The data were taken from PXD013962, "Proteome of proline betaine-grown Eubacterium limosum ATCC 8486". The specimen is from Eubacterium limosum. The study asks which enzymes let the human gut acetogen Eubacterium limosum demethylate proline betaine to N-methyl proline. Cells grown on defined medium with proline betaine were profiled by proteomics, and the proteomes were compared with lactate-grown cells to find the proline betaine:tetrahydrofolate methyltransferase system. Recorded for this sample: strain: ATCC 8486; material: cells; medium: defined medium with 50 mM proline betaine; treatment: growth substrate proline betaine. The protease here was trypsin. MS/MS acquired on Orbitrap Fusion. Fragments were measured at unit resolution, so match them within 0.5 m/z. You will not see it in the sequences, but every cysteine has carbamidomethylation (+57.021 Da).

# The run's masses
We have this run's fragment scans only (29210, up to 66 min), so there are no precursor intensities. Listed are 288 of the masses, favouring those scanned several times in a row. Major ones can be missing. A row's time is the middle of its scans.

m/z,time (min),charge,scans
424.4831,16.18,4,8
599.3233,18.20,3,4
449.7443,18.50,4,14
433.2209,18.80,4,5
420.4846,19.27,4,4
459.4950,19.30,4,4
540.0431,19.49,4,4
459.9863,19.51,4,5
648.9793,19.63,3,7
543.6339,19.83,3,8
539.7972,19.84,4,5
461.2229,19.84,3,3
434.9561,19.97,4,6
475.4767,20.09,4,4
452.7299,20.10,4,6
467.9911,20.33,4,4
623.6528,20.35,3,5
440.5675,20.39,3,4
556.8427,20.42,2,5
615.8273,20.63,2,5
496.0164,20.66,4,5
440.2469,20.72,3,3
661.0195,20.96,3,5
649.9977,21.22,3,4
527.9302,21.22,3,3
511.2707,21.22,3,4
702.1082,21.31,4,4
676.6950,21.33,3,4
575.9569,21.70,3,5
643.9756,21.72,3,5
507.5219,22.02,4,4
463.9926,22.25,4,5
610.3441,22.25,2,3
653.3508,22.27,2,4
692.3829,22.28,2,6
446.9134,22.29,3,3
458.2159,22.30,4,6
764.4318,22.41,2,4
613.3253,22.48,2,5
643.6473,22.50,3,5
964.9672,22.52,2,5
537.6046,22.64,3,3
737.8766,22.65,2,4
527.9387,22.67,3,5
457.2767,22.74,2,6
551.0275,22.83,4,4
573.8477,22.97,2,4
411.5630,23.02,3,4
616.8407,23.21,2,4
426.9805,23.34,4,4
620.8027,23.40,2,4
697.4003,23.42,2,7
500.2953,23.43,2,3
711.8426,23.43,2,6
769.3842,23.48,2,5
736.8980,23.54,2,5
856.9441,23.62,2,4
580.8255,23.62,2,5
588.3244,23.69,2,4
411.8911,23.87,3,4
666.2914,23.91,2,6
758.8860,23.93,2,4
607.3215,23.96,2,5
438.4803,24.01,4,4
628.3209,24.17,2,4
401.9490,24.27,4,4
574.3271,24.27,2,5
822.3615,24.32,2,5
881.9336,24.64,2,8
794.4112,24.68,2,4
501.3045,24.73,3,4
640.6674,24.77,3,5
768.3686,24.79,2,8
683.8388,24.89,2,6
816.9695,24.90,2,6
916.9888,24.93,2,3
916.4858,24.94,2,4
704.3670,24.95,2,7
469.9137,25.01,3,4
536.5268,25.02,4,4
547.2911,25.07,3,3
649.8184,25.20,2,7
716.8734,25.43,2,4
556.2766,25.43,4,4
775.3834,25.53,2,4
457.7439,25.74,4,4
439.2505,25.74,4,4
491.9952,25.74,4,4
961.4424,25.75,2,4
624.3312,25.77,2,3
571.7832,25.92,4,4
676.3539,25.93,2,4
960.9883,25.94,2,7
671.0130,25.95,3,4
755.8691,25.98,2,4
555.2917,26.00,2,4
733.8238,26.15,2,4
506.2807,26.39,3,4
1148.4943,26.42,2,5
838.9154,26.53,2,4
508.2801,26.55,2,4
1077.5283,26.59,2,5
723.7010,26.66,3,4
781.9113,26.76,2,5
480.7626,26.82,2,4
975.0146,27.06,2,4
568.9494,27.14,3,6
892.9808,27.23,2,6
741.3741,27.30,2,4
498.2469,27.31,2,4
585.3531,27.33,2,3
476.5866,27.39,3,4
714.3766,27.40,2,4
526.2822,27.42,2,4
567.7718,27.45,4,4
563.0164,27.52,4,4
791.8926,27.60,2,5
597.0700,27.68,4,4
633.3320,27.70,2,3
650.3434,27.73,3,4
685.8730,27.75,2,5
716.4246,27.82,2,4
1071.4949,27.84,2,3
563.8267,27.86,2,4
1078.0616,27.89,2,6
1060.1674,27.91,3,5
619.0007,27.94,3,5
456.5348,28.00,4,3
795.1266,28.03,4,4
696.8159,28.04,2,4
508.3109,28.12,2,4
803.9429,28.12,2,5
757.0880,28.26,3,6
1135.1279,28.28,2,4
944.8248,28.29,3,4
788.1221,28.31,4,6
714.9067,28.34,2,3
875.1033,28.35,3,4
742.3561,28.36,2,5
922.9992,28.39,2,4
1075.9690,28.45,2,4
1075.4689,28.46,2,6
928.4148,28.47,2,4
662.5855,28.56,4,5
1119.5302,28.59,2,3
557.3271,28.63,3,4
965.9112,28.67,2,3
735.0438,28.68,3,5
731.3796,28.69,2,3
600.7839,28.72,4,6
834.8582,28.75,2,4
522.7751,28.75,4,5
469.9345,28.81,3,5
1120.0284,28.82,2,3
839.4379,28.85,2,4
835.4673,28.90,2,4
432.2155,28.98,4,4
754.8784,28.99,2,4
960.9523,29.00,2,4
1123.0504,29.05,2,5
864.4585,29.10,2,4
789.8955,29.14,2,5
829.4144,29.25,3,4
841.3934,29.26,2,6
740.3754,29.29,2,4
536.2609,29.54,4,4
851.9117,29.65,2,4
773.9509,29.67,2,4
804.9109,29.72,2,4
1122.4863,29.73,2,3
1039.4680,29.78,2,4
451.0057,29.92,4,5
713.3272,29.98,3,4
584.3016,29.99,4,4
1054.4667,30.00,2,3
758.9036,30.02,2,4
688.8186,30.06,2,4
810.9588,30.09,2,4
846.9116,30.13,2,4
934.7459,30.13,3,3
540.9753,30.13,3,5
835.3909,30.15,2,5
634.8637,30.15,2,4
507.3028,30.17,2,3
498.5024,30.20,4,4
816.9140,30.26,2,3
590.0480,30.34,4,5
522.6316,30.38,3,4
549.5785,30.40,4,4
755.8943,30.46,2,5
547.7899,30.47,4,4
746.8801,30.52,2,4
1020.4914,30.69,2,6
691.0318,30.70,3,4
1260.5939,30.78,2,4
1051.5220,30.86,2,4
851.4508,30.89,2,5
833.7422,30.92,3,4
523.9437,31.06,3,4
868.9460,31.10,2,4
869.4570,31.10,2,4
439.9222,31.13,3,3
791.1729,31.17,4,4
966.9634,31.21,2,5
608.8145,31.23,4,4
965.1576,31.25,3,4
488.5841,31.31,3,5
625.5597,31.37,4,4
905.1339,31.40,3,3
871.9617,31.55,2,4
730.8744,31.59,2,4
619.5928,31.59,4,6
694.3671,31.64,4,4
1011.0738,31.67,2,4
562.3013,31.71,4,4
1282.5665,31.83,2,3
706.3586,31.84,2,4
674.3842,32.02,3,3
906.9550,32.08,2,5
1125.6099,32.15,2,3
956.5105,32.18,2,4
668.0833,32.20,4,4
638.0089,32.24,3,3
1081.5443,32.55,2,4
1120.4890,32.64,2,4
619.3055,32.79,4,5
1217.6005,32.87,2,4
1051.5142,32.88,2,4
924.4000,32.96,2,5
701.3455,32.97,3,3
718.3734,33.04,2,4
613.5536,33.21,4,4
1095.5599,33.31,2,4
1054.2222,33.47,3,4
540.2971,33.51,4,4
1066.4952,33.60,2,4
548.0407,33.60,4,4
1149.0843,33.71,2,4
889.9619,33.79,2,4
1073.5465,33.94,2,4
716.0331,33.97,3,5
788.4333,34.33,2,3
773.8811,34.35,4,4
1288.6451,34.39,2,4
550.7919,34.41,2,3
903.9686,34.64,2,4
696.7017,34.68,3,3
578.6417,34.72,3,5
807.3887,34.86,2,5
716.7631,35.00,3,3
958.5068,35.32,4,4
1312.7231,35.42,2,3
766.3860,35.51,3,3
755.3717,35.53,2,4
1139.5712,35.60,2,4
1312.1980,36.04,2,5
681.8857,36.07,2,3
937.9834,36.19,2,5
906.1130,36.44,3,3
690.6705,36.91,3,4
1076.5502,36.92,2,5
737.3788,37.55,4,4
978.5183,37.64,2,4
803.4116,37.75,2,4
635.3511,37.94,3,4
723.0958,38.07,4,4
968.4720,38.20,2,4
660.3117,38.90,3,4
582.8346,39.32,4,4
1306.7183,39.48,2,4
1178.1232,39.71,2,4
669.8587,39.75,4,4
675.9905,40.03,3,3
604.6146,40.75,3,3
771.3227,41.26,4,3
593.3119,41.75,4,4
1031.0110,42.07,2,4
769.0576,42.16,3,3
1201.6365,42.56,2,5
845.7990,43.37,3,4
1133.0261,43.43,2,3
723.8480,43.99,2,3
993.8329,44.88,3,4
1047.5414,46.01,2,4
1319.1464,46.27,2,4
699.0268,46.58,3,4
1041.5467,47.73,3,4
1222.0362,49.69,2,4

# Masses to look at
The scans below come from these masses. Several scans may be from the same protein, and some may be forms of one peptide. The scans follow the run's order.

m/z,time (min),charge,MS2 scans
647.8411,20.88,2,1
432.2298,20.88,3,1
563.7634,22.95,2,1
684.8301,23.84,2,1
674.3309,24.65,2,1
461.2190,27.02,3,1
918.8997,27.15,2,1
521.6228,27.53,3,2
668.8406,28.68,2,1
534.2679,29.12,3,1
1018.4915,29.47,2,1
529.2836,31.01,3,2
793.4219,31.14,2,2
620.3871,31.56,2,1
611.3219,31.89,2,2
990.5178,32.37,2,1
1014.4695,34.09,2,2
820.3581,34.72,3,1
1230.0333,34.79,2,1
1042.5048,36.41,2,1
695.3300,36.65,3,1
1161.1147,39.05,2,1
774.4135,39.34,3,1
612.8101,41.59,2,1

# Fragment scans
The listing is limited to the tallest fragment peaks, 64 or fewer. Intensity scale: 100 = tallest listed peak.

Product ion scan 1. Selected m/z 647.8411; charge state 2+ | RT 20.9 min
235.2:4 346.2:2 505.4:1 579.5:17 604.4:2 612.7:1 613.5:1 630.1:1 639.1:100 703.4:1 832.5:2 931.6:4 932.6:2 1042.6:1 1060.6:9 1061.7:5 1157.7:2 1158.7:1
Matches:
  HPEVEVVSVGSR: firm, 99%
Peak assignments: 639.1 = precursor-18(2+); 579.5 = y11(2+); 1060.6 = y10; 1061.7 = y10+i; 235.2 = b2; 931.6 = y9; 1157.7 = y11; 346.2 = b3-18; 932.6 = y9+i; 832.5 = y8; 604.4 = y6; 505.4 = y5; 1158.7 = y11+i; 1042.6 = y10-18; 703.4 = y7

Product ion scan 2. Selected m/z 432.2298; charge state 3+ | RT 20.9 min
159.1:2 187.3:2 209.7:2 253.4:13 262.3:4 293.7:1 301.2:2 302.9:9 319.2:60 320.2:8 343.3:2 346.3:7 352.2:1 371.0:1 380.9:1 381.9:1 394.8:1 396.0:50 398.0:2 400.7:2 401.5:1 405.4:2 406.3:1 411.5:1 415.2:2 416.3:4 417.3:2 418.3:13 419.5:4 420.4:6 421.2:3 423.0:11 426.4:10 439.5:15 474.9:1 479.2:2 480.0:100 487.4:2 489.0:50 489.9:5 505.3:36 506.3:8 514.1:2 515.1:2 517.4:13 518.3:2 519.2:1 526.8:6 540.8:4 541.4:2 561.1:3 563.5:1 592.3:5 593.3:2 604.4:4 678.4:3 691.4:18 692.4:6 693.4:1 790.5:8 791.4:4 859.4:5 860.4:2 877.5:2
Matches:
  HPEVEVVSVGSR: firm, 99%
Peak assignments: 480.0 = b9-18(2+); 319.2 = y3; 396.0 = b7(2+); 489.0 = b9(2+); 505.3 = y5; 691.4 = b6; 439.5 = b8(2+); 517.4 = b10(2+); 418.3 = y4; 253.4 = y5(2+); 426.4 = precursor-18(3+); 302.9 = y6(2+); 790.5 = b7; 506.3 = y5+i; 692.4 = b6+i; 592.3 = b5; 859.4 = b8-18; 262.3 = y2; 419.5 = y4+i; 791.4 = b7+i; 604.4 = y6; 561.1 = b11(2+); 877.5 = b8; 860.4 = b8-18+i; 593.3 = b5+i

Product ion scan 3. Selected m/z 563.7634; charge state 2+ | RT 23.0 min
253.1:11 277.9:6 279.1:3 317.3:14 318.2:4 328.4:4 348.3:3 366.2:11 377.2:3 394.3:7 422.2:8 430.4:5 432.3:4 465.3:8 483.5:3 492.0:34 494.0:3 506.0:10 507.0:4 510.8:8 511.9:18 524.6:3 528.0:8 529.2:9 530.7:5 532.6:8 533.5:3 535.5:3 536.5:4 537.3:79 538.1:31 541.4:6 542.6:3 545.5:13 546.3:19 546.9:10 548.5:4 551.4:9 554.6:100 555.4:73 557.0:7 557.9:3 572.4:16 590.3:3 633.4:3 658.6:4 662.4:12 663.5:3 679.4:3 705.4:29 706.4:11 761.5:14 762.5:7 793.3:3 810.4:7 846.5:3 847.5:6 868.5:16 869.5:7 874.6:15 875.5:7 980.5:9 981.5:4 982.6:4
Matches:
  GSNYCDIGLK: firm, 99%
Peak assignments: 554.6 = precursor-18(2+); 492.0 = y8(2+); 705.4 = y6; 868.5 = y7; 317.3 = y3; 545.5 = y5; 706.4 = y6+i; 980.5 = b9; 422.2 = b4; 394.3 = a4; 810.4 = b7; 869.5 = y7+i; 430.4 = y4; 982.6 = y8; 981.5 = b9+i; 793.3 = b7-17; 679.4 = b6-18

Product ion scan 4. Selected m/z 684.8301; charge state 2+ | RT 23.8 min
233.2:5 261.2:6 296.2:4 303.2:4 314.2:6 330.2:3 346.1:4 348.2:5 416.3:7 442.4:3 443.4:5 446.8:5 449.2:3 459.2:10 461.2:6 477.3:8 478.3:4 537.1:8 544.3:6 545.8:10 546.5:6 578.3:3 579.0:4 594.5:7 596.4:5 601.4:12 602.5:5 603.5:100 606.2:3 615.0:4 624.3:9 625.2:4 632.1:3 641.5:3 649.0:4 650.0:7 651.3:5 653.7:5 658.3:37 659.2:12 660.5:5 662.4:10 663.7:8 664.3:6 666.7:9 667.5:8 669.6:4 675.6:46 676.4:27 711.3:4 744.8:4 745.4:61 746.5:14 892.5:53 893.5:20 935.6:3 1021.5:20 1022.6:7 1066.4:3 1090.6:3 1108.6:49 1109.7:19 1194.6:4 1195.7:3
Matches:
  YPSEFSGGQLQR: firm, 99%
Peak assignments: 603.5 = y11(2+); 745.4 = y7; 892.5 = y8; 1108.6 = y10; 675.6 = precursor-18(2+); 658.3 = y6; 1021.5 = y9; 893.5 = y8+i; 1109.7 = y10+i; 746.5 = y7+i; 659.2 = y6+i; 601.4 = y5; 545.8 = y10-18(2+); 459.2 = b4-18; 624.3 = b5; 477.3 = b4; 1022.6 = y9+i; 416.3 = y3; 544.3 = y4; 261.2 = b2; 446.8 = y8(2+); 602.5 = y5+i; 233.2 = a2; 348.2 = b3; 1194.6 = b11; 711.3 = b6; 625.2 = b5+i; 303.2 = y2; 641.5 = y6-17; 1090.6 = y10-18; 606.2 = b5-18; 1066.4 = b10; 449.2 = a4; 1195.7 = b11+i; 330.2 = b3-18

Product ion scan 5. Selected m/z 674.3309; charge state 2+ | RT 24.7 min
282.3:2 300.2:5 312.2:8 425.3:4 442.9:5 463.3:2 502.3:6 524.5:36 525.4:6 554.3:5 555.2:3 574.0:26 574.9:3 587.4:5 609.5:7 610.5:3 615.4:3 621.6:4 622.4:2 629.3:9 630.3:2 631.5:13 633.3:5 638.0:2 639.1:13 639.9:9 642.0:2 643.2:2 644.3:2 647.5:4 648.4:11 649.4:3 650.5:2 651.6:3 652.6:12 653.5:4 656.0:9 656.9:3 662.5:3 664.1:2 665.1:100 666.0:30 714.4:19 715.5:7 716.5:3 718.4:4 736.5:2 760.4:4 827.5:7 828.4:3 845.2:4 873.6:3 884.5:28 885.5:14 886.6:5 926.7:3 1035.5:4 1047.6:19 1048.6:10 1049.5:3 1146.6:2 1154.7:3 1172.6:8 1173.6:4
Matches:
  EAVYGLCELHR isolated at M+1: firm, 99%
Peak assignments: 665.1 = precursor-18(2+); 524.5 = y8(2+); 884.5 = y7; 574.0 = y9(2+); 714.4 = y5; 1047.6 = y8; 885.5 = y7+i; 1048.6 = y8+i; 1172.6 = b10; 312.2 = y2; 827.5 = y6; 715.5 = y5+i; 502.3 = b5-18; 442.9 = y7(2+); 300.2 = b3; 554.3 = y4; 633.3 = b6; 1173.6 = b10+i; 1035.5 = b9; 425.3 = y3; 615.4 = b6-18; 828.4 = y6+i; 1154.7 = b10-18; 1146.6 = y9; 282.3 = b3-18; 463.3 = b4

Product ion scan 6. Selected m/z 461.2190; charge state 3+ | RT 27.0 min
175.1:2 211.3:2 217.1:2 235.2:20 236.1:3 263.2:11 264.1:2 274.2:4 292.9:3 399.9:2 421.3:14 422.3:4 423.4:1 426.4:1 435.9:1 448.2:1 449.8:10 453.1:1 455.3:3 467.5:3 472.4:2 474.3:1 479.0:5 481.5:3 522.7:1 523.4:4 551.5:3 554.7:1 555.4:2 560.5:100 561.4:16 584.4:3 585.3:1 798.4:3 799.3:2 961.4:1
Matches:
  DFYKDEYFVR: firm, 99%
Peak assignments: 560.5 = y8(2+); 235.2 = a2; 421.3 = y3; 263.2 = b2; 479.0 = y7(2+); 274.2 = y2; 422.3 = y3+i; 798.4 = b6; 481.5 = b7(2+); 455.3 = precursor-18(3+); 292.9 = y4(2+); 551.5 = y8-18(2+); 584.4 = y4; 211.3 = y3(2+); 799.3 = b6+i; 399.9 = b6(2+); 175.1 = y1; 961.4 = b7; 585.3 = y4+i

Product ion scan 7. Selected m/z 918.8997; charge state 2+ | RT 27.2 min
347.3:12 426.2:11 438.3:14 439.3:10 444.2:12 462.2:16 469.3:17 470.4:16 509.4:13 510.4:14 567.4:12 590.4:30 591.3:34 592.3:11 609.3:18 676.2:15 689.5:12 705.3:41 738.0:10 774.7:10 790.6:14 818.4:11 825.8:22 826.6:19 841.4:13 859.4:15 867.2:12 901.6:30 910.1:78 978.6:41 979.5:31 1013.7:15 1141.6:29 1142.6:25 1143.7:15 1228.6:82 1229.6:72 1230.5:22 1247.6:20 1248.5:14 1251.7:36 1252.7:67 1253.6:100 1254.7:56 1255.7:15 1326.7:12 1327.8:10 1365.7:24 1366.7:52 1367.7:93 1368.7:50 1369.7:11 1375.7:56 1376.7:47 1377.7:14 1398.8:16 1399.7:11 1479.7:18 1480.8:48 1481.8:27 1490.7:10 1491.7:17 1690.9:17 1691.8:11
Matches:
  SSDTAFSYCEVNESIK: firm, 99%
Peak assignments: 1228.6 = y10; 910.1 = precursor-18(2+); 1229.6 = y10+i; 1375.7 = y11; 1376.7 = y11+i; 978.6 = y8; 591.3 = b6-18; 979.5 = y8+i; 590.4 = y5; 1141.6 = y9; 1142.6 = y9+i; 1247.6 = b11; 609.3 = b6; 1690.9 = b15; 462.2 = b5; 859.4 = b8; 1248.5 = b11+i; 841.4 = b8-18; 444.2 = b5-18; 347.3 = y3; 689.5 = y6; 1691.8 = b15+i; 818.4 = y7; 592.3 = b6-18+i; 1490.7 = b13

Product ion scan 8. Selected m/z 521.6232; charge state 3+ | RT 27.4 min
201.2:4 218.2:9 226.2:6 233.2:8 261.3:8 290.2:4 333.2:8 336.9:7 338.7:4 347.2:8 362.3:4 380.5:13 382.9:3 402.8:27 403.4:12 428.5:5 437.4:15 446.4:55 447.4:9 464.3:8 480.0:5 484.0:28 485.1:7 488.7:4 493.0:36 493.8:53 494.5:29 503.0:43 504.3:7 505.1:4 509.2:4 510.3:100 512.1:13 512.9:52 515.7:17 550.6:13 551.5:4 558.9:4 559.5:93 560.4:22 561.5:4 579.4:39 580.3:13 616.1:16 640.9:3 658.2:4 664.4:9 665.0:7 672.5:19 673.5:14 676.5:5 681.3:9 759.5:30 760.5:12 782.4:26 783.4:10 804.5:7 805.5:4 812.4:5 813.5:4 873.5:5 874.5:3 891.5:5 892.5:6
Matches:
  NHLVDPQSIIIDAK: firm, 99%
Peak assignments: 559.5 = y5 or b10(2+); 446.4 = y4 or b8(2+); 493.8 = b9-18(2+); 503.0 = b9(2+); 579.4 = b5; 493.0 = y9(2+); 759.5 = y7; 484.0 = y9-18(2+) or y13(3+); 402.8 = b7(2+); 672.5 = y6; 515.7 = precursor-18(3+); 616.1 = b11(2+); 437.4 = b8-18(2+); 550.6 = y10(2+) or b10-18(2+); 380.5 = y7(2+); 580.3 = b5+i; 760.5 = y7+i; 664.4 = b12-18(2+); 218.2 = y2; 347.2 = b3-18; 464.3 = b4; 333.2 = y3; 804.5 = b7; 873.5 = b8-18; 676.5 = b6; 891.5 = b8; 805.5 = b7+i; 201.2 = y2-17; 874.5 = b8-18+i

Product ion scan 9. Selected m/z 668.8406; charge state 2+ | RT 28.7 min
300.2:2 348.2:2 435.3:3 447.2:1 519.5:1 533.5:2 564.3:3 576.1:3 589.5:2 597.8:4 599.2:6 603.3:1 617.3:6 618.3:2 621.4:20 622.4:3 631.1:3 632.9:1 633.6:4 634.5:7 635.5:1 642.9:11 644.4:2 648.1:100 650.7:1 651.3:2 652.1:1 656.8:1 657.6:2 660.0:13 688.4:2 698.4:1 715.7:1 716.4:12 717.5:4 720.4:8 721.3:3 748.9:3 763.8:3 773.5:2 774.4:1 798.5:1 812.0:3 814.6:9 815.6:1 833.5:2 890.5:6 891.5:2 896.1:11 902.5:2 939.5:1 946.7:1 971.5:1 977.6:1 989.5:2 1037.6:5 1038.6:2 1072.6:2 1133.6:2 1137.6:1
Matches:
  GEIFGLVGESGSGK: firm, 99%
Peak assignments: 621.4 = y7; 660.0 = precursor-18(2+); 716.4 = b7; 720.4 = y8; 890.5 = y10; 617.3 = b6; 1037.6 = y11; 717.5 = b7+i; 576.1 = y12(2+); 622.4 = y7+i; 435.3 = y5; 564.3 = y6; 721.3 = y8+i; 773.5 = b8; 891.5 = y10+i; 1038.6 = y11+i; 902.5 = b9; 618.3 = b6+i; 774.4 = b8+i

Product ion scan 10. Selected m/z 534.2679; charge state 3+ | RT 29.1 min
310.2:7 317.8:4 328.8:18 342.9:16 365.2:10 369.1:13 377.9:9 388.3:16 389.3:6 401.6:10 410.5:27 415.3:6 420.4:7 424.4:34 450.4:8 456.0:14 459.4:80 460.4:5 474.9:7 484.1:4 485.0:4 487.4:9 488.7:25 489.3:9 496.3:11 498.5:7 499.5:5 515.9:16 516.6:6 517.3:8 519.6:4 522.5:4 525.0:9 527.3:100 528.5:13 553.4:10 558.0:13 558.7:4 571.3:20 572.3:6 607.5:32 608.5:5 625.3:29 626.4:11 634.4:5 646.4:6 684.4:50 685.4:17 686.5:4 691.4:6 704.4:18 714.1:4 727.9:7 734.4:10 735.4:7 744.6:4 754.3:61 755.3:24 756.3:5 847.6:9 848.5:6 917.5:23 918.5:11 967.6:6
Matches:
  LKDVDIYEEWYK: firm, 99%
Peak assignments: 459.4 = y6(2+); 754.3 = y5; 684.4 = b6; 424.4 = b7(2+); 625.3 = y4; 488.7 = b8(2+); 755.3 = y5+i; 917.5 = y6; 571.3 = b5; 685.4 = b6+i; 342.9 = b6(2+); 515.9 = y7(2+); 918.5 = y6+i; 626.4 = y4+i; 496.3 = y3; 553.4 = b9(2+); 847.6 = b7; 377.9 = y5(2+); 727.9 = b11(2+); 310.2 = y2; 572.3 = b5+i; 848.5 = b7+i; 646.4 = b10(2+); 744.6 = y11(2+)

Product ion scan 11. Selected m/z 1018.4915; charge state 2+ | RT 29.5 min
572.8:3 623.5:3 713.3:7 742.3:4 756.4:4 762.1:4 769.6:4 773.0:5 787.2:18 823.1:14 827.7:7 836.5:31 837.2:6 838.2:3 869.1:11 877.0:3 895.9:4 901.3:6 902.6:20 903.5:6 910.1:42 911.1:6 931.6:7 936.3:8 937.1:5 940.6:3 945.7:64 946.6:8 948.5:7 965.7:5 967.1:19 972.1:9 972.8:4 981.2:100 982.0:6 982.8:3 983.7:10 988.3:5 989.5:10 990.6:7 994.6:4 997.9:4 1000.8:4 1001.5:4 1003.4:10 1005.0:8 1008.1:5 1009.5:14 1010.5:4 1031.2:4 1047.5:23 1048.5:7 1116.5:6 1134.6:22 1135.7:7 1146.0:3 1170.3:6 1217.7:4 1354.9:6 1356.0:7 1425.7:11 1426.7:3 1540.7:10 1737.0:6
Matches:
  GGGQPVWHEVSPGHFVFAAG: firm, 99%
Peak assignments: 981.2 = b19(2+) or y19-18(2+); 945.7 = b18(2+); 910.1 = b17(2+); 836.5 = b16(2+); 1047.5 = b10; 1134.6 = b11; 902.6 = y9; 787.2 = b15(2+); 1009.5 = precursor-18(2+); 1425.7 = b14; 869.1 = y16(2+); 989.5 = y10; 1540.7 = y14; 972.1 = b19-18(2+); 931.6 = b9-17; 948.5 = b9; 1135.7 = b11+i; 990.6 = y10+i; 1048.5 = b10+i; 1116.5 = b11-18; 1737.0 = y16; 903.5 = y9+i; 1217.7 = y12; 1426.7 = b14+i

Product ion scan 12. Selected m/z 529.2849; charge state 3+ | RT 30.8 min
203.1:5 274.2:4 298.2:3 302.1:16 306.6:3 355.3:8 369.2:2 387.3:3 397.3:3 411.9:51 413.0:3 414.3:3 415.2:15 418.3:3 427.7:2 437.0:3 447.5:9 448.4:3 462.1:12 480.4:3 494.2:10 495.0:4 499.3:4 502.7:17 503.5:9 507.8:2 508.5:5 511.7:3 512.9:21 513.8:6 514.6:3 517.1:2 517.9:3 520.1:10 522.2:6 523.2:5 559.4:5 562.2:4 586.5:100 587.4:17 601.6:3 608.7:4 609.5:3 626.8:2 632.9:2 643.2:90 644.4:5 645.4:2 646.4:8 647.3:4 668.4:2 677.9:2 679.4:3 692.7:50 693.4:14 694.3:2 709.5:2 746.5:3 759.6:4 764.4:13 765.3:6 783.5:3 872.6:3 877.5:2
Matches:
  SDVIFMALPHGIASK: firm, 99%
Peak assignments: 586.5 = y11(2+); 643.2 = y12(2+); 411.9 = y8(2+); 692.7 = y13(2+); 512.9 = y10(2+); 302.1 = b3; 415.2 = b4; 693.4 = b6; 764.4 = b7; 462.1 = y13(3+); 447.5 = y9(2+); 355.3 = y7(2+); 765.3 = b7+i; 203.1 = b2; 274.2 = a3; 418.3 = y4; 397.3 = b4-18; 694.3 = b6+i; 877.5 = b8

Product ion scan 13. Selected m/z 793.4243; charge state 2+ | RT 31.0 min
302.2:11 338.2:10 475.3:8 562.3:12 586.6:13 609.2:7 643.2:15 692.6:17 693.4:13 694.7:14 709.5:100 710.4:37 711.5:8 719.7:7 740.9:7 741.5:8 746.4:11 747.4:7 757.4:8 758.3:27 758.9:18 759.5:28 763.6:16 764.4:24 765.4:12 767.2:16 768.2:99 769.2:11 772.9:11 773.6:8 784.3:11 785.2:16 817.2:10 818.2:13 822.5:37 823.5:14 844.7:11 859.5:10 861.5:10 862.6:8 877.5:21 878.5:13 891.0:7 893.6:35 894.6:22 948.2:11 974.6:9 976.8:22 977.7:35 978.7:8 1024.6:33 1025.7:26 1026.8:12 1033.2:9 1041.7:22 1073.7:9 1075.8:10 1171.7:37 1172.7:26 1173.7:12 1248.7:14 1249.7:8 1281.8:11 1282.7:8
The same neutral mass as scan 12, at another charge and at about the same time. Recurring here: that scan's b3, b6, b7, b8, y11(2+), y12(2+) and y13(2+).
Matches:
  SDVIFMALPHGIASK: firm, 99%
Peak assignments: 709.5 = y7; 822.5 = y8; 710.4 = y7+i; 1171.7 = y11; 893.6 = y9; 1024.6 = y10; 1172.7 = y11+i; 1025.7 = y10+i; 764.4 = b7; 894.6 = y9+i; 877.5 = b8; 692.6 = y13(2+); 643.2 = y12(2+); 823.5 = y8+i; 586.6 = y11(2+); 693.4 = b6; 878.5 = b8+i; 765.4 = b7+i; 562.3 = b5; 746.4 = b7-18; 1281.8 = b12; 784.3 = precursor-18(2+); 302.2 = b3; 859.5 = b8-18; 974.6 = b9; 1282.7 = b12+i; 475.3 = y5; 740.9 = y14-18(2+)

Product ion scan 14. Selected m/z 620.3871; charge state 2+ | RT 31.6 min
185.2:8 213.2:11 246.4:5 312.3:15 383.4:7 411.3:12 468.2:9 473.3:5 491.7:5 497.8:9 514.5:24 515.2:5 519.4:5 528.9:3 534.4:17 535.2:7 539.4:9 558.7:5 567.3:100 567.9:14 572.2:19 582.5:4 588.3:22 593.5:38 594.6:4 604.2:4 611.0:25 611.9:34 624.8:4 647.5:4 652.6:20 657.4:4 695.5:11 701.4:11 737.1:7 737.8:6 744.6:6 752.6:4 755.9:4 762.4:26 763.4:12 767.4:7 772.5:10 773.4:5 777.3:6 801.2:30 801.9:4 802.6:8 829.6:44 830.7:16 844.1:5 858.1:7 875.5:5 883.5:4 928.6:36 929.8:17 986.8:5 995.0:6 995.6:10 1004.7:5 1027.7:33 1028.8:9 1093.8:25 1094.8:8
Matches:
  VIVVGAIDNLVK: firm, 99%
Peak assignments: 829.6 = y8; 928.6 = y9; 1027.7 = y10; 1093.8 = b11; 514.5 = y10(2+); 588.3 = y5; 652.6 = b7; 830.7 = y8+i; 312.3 = b3; 411.3 = b4; 701.4 = y6; 213.2 = b2; 772.5 = y7; 1028.8 = y10+i; 539.4 = b6; 1094.8 = b11+i; 185.2 = a2; 383.4 = a4; 767.4 = b8; 473.3 = y4; 246.4 = y2; 773.4 = y7+i

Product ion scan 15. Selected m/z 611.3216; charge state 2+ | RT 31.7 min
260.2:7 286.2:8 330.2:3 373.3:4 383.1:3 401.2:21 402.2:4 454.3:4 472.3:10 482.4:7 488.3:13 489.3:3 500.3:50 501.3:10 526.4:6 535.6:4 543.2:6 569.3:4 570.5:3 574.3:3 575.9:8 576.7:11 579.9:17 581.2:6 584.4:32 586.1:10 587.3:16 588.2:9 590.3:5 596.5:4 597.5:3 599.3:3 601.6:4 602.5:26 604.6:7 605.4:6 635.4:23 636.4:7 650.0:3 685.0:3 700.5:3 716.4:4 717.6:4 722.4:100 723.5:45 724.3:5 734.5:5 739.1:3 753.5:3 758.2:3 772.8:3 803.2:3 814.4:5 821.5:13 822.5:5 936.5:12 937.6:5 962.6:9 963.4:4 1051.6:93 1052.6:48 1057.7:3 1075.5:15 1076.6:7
Matches:
  AVDDVSFDILK: firm, 99%
Peak assignments: 722.4 = y6; 1051.6 = y9; 500.3 = b5; 1052.6 = y9+i; 723.5 = y6+i; 602.5 = precursor-18(2+); 635.4 = y5; 401.2 = b4; 587.3 = b6; 1075.5 = b10; 821.5 = y7; 488.3 = y4; 936.5 = y8; 472.3 = a5; 501.3 = b5+i; 962.6 = b9; 575.9 = y10(2+); 286.2 = b3; 260.2 = y2; 1076.6 = b10+i; 482.4 = b5-18; 636.4 = y5+i; 526.4 = y9(2+); 937.6 = y8+i; 822.5 = y7+i; 734.5 = b7; 963.4 = b9+i; 716.4 = b7-18; 402.2 = b4+i; 373.3 = y3; 569.3 = b6-18; 489.3 = y4+i

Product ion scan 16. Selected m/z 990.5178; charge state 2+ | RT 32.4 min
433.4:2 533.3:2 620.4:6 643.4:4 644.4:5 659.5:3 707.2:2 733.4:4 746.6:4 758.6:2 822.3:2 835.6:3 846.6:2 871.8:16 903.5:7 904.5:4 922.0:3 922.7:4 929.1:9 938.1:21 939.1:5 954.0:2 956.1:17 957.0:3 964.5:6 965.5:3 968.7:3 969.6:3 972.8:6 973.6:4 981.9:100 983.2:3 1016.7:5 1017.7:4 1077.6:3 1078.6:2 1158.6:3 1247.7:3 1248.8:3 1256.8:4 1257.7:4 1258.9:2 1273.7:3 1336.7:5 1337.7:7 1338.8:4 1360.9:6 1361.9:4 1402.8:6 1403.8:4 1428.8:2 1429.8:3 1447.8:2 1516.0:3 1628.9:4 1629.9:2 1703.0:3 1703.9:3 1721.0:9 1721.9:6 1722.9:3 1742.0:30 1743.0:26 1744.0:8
Matches:
  HTPEIEQELGLLSGTDLK: firm, 99%
Peak assignments: 981.9 = precursor-18(2+); 1742.0 = y16; 1743.0 = y16+i; 871.8 = y16(2+); 1721.0 = b16; 903.5 = y9; 620.4 = y6; 1360.9 = b12; 1721.9 = b16+i; 1402.8 = y13; 964.5 = b8; 1016.7 = y10; 1361.9 = b12+i; 733.4 = y7; 1403.8 = y13+i; 1256.8 = y12-17; 904.5 = y9+i; 835.6 = b7; 1703.0 = b16-18; 965.5 = b8+i; 1247.7 = b11; 1273.7 = y12; 1429.8 = b13-18; 1516.0 = y14; 1248.8 = b11+i; 1077.6 = b9; 758.6 = y14(2+); 846.6 = y8; 533.3 = y5; 1078.6 = b9+i; 1447.8 = b13

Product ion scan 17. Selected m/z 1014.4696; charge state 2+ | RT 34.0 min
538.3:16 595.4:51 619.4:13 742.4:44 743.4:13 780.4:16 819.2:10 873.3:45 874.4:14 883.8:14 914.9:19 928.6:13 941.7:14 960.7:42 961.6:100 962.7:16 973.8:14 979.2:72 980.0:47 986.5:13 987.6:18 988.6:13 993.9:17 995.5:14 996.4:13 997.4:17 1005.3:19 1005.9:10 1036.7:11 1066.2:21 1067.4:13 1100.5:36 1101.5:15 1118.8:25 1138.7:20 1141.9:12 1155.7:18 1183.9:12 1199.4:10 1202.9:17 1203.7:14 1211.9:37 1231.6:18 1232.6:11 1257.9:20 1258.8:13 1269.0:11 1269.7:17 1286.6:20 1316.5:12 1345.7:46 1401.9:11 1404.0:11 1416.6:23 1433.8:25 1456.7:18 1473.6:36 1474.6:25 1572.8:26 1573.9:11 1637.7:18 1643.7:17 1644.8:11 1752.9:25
Matches:
  GAAGQAVQNMNLMFGFDEK: firm, 99%
Peak assignments: 595.4 = y5; 1345.7 = y11; 873.3 = y7; 742.4 = y6; 1473.6 = y12; 1100.5 = y9; 1572.8 = y13; 1474.6 = y12+i; 1752.9 = b17; 1433.8 = b14; 1416.6 = b14-17; 1138.7 = b12-17; 1286.6 = b13; 914.9 = y16(2+); 1231.6 = y10; 1456.7 = y12-17; 1155.7 = b12; 1637.7 = b16; 1269.7 = b13-17; 780.4 = b9-17; 538.3 = y4 or b7-17; 1101.5 = y9+i; 874.4 = y7+i; 743.4 = y6+i; 928.6 = b10; 986.5 = y8; 1232.6 = y10+i; 1573.9 = y13+i

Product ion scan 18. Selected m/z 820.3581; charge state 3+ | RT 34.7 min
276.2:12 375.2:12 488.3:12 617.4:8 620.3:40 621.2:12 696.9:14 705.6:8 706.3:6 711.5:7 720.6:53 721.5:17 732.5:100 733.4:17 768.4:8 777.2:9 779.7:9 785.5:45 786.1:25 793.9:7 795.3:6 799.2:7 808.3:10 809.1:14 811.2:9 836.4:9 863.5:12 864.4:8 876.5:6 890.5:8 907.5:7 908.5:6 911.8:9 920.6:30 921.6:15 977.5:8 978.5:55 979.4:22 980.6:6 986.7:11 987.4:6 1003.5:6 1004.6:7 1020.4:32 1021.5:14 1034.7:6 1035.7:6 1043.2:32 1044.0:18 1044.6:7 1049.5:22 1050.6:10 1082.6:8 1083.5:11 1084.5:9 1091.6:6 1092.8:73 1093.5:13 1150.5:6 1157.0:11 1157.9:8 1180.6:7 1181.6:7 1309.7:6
Matches:
  NYENVTDALCETADMDELVEK: firm, 99%
Peak assignments: 732.5 = y6 or b13-18(2+); 1092.8 = b19(2+); 978.5 = y8; 720.6 = y12(2+); 620.3 = b5; 1043.2 = b18(2+); 1020.4 = b9; 920.6 = y16(2+); 1049.5 = y9; 979.4 = y8+i; 1021.5 = b9+i; 696.9 = b12-18(2+); 375.2 = y3; 488.3 = y4; 621.2 = b5+i; 276.2 = y2; 863.5 = y7; 986.7 = b17(2+); 1157.0 = b20(2+); 1050.6 = y9+i; 836.4 = b7; 777.2 = y13(2+); 617.4 = y5; 1082.6 = y19-18(2+); 977.5 = b17-18(2+); 1180.6 = b10; 907.5 = b8; 711.5 = y12-18(2+); 1150.5 = y10; 1091.6 = y19(2+); 1309.7 = b11; 1003.5 = b9-17

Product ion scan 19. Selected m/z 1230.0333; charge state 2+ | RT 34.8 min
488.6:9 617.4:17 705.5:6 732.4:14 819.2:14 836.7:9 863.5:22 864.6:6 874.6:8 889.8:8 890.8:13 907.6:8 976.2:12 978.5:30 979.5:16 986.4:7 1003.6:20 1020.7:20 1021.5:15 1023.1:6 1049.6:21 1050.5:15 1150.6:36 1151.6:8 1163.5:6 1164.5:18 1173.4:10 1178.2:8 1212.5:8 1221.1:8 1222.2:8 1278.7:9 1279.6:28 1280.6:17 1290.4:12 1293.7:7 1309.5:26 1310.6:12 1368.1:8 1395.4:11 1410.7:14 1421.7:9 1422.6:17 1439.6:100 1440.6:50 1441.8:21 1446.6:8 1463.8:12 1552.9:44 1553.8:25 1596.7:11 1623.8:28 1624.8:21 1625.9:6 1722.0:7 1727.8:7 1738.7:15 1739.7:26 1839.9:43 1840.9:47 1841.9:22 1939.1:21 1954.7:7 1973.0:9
The same neutral mass as scan 18, in a different charge state and at about the same time. The peaks in common include scan 18's b8, b9, b11, y5, y7, y8, y9 and y10.
Matches:
  NYENVTDALCETADMDELVEK: firm, 99%
Peak assignments: 1439.6 = y12; 1440.6 = y12+i; 1840.9 = y16+i; 1552.9 = y13; 1839.9 = y16; 1150.6 = y10; 978.5 = y8; 1279.6 = y11; 1623.8 = y14; 1309.5 = b11; 1553.8 = y13+i; 863.5 = y7; 1624.8 = y14+i; 1049.6 = y9; 1003.6 = b9-17; 1020.7 = b9; 1280.6 = y11+i; 617.4 = y5; 1422.6 = y12-17; 979.5 = y8+i; 1050.5 = y9+i; 1021.5 = b9+i; 1738.7 = y15; 1410.7 = b12; 732.4 = y6; 1463.8 = b13-18; 1310.6 = b11+i; 1596.7 = b14; 1173.4 = y20(2+); 1421.7 = y12-18; 1221.1 = precursor-18(2+); 1151.6 = y10+i; 907.6 = b8; 1727.8 = b15; 1954.7 = b17-17; 864.6 = y7+i; 1163.5 = b10-17

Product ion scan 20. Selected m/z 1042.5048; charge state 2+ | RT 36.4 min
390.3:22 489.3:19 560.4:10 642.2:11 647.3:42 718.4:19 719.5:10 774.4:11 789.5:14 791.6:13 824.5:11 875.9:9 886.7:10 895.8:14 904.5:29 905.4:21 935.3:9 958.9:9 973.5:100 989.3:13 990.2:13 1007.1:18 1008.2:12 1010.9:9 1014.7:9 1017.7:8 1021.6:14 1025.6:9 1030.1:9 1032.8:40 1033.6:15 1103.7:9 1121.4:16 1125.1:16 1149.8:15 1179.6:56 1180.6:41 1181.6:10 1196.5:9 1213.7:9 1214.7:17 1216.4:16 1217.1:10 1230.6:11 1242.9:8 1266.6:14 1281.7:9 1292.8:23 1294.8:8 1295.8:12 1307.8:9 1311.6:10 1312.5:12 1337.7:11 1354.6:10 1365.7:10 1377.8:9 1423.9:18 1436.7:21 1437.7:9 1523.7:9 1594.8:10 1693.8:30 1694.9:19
Matches:
  ITGEMQMIFQDAASAVNTR isolated at M+1: firm, 99%
Peak assignments: 1179.6 = y11; 647.3 = y6; 1180.6 = y11+i; 1693.8 = b16; 904.5 = b8 or y9; 1292.8 = y12; 390.3 = y3; 1436.7 = b13; 718.4 = y7; 489.3 = y4; 1694.9 = b16+i; 1423.9 = y13; 789.5 = y8; 1337.7 = a12; 774.4 = b7-17; 642.2 = b6-18; 560.4 = y5; 719.5 = y7+i; 1365.7 = b12; 1594.8 = b15; 1437.7 = b13+i; 1523.7 = b14; 935.3 = y17(2+)

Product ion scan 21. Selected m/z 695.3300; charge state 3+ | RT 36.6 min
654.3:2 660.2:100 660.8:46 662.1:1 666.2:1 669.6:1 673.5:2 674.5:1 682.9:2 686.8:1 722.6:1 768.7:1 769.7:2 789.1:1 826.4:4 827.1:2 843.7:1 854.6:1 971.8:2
Matches: not identified

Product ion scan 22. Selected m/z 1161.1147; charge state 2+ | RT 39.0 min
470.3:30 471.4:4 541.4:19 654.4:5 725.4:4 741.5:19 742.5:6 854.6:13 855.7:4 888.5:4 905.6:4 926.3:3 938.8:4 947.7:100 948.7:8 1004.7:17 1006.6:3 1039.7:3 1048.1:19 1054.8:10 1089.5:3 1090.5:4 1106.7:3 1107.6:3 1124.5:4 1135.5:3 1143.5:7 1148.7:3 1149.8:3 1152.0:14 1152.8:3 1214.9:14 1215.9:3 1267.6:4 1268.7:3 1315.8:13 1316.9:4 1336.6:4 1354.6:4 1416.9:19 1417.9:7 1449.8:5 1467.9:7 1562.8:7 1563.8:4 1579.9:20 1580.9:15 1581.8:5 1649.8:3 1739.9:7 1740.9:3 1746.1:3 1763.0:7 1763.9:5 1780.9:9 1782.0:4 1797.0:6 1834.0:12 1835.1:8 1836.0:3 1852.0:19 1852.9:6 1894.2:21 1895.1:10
Matches:
  LLSNPGCYTTCSILSLAPLLK: firm, 99%
Peak assignments: 947.7 = y17(2+); 470.3 = y4; 1894.2 = y17; 1579.9 = y14; 1416.9 = y13; 1048.1 = y19(2+); 1852.0 = b17; 541.4 = y5; 741.5 = y7; 1004.7 = y18(2+); 1580.9 = y14+i; 1152.0 = precursor-18(2+); 1214.9 = y11; 854.6 = y8; 1315.8 = y12; 1834.0 = b17-18; 1054.8 = y10; 1895.1 = y17+i; 1780.9 = b16; 1835.1 = b17-18+i; 1763.0 = b16-18; 1417.9 = y13+i; 1739.9 = y15; 1852.9 = b17+i; 1797.0 = y16; 1449.8 = b13-18; 654.4 = y6; 1267.6 = b11; 1090.5 = b10-17; 905.6 = b8; 1782.0 = b16+i; 1316.9 = y12+i; 1354.6 = b12; 725.4 = b7-17; 471.4 = y4+i; 1336.6 = b12-18; 888.5 = b8-17; 855.7 = y8+i; 1006.6 = b9; 1649.8 = b15-18; 1089.5 = b10-18; 1215.9 = y11+i; 1740.9 = y15+i; 1107.6 = b10; 1268.7 = b11+i

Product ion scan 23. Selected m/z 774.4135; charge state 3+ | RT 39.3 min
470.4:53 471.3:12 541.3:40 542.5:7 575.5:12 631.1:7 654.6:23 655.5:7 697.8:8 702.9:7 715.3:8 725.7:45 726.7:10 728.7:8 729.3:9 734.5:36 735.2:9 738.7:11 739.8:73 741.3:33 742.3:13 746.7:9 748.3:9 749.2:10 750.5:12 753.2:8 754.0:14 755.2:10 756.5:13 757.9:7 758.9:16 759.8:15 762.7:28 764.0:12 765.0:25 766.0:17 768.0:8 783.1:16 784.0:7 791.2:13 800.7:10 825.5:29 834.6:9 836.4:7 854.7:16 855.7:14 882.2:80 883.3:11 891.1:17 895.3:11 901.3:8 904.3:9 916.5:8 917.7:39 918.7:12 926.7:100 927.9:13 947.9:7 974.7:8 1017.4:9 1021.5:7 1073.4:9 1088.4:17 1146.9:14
The same neutral mass as scan 22, at another charge and at about the same time. Shared peaks include that scan's y4, y5, y6, y7, y8 and y17(2+).
Matches:
  LLSNPGCYTTCSILSLAPLLK: good, 90%
Peak assignments: 926.7 = b17(2+); 882.2 = b16-18(2+); 470.4 = y4; 541.3 = y5; 917.7 = b17-18(2+); 734.5 = b13(2+); 741.3 = y7; 825.5 = b15-18(2+); 654.6 = y6; 891.1 = b16(2+); 1088.4 = b20(2+); 854.7 = y8; 471.3 = y4+i; 834.6 = b15(2+); 836.4 = y8-18; 655.5 = y6+i; 542.5 = y5+i; 947.9 = y17(2+)

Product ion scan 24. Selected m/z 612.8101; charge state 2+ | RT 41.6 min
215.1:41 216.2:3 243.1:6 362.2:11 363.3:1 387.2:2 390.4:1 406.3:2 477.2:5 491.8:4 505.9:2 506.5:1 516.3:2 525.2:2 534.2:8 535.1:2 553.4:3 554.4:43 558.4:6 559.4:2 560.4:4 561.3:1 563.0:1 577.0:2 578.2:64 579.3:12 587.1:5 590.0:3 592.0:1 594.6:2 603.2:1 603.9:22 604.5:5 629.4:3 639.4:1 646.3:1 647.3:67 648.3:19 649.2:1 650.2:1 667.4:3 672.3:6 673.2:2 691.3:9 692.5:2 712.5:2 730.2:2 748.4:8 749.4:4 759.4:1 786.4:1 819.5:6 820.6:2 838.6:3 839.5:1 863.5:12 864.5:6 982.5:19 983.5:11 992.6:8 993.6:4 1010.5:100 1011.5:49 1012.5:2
Matches:
  TGIDFITDFPV: firm, 99%
Peak assignments: 1010.5 = b9; 647.3 = b6; 578.2 = y5; 1011.5 = b9+i; 215.1 = y2; 603.9 = precursor-18(2+); 982.5 = a9; 648.3 = b6+i; 579.3 = y5+i; 863.5 = b8; 362.2 = y3; 691.3 = y6; 992.6 = b9-18; 748.4 = b7; 534.2 = b5; 864.5 = b8+i; 477.2 = y4; 749.4 = b7+i; 560.4 = y5-18; 993.6 = b9-18+i; 838.6 = y7; 629.4 = b6-18; 692.5 = y6+i; 535.1 = b5+i; 363.3 = y3+i; 839.5 = y7+i; 561.3 = y5-18+i

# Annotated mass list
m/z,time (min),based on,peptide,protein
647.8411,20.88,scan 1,HPEVEVVSVGSR,argC
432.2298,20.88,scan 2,HPEVEVVSVGSR,argC
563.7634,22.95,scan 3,GSNYCDIGLK,argC
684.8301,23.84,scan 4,YPSEFSGGQLQR,ABC transporter ATP-binding protein (A0AAC9W233)
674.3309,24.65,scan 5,EAVYGLCELHR isolated at M+1,argC
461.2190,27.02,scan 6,DFYKDEYFVR,argC
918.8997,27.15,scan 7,SSDTAFSYCEVNESIK,argC
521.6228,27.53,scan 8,NHLVDPQSIIIDAK,argC
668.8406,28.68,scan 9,GEIFGLVGESGSGK,ABC transporter ATP-binding protein (A0AAC9W233)
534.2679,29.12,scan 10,LKDVDIYEEWYK,argC
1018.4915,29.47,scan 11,GGGQPVWHEVSPGHFVFAAG,ABC transporter ATP-binding protein (A0AAC9W233)
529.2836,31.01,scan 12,SDVIFMALPHGIASK,argC
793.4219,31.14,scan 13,SDVIFMALPHGIASK,argC
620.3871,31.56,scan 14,VIVVGAIDNLVK,argC
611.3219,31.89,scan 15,AVDDVSFDILK,ABC transporter ATP-binding protein (A0AAC9W233)
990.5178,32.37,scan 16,HTPEIEQELGLLSGTDLK,argC
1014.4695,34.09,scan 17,GAAGQAVQNMNLMFGFDEK,argC
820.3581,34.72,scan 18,NYENVTDALCETADMDELVEK,argC
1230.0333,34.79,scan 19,NYENVTDALCETADMDELVEK,argC
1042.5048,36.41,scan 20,ITGEMQMIFQDAASAVNTR isolated at M+1,ABC transporter ATP-binding protein (A0AAC9W233)
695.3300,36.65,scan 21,unlabelled,-
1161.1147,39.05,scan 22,LLSNPGCYTTCSILSLAPLLK,argC
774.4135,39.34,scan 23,LLSNPGCYTTCSILSLAPLLK,argC
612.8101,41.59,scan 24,TGIDFITDFPV,argC

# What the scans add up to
- Scans 1, 2, 3, 5, 6, 7, 8, 10, 12, 13, 14, 16, 17, 18, 19, 22, 23 and 24: 14 peptides of N-acetyl-gamma-glutamyl-phosphate reductase (argC, A0AAC9W4J3). These scans cover residues 24-35, 48-83, 104-115, 126-136, 144-178, 187-202, 211-228, 265-274, 288-297 and 305-346 of its 346 residues.
- Scans 4, 9, 11, 15 and 20: 5 peptides of ABC transporter ATP-binding protein (B2M23_02590, A0AAC9W233). These scans cover residues 26-50, 88-106, 150-161 and 278-297 of its 297 residues.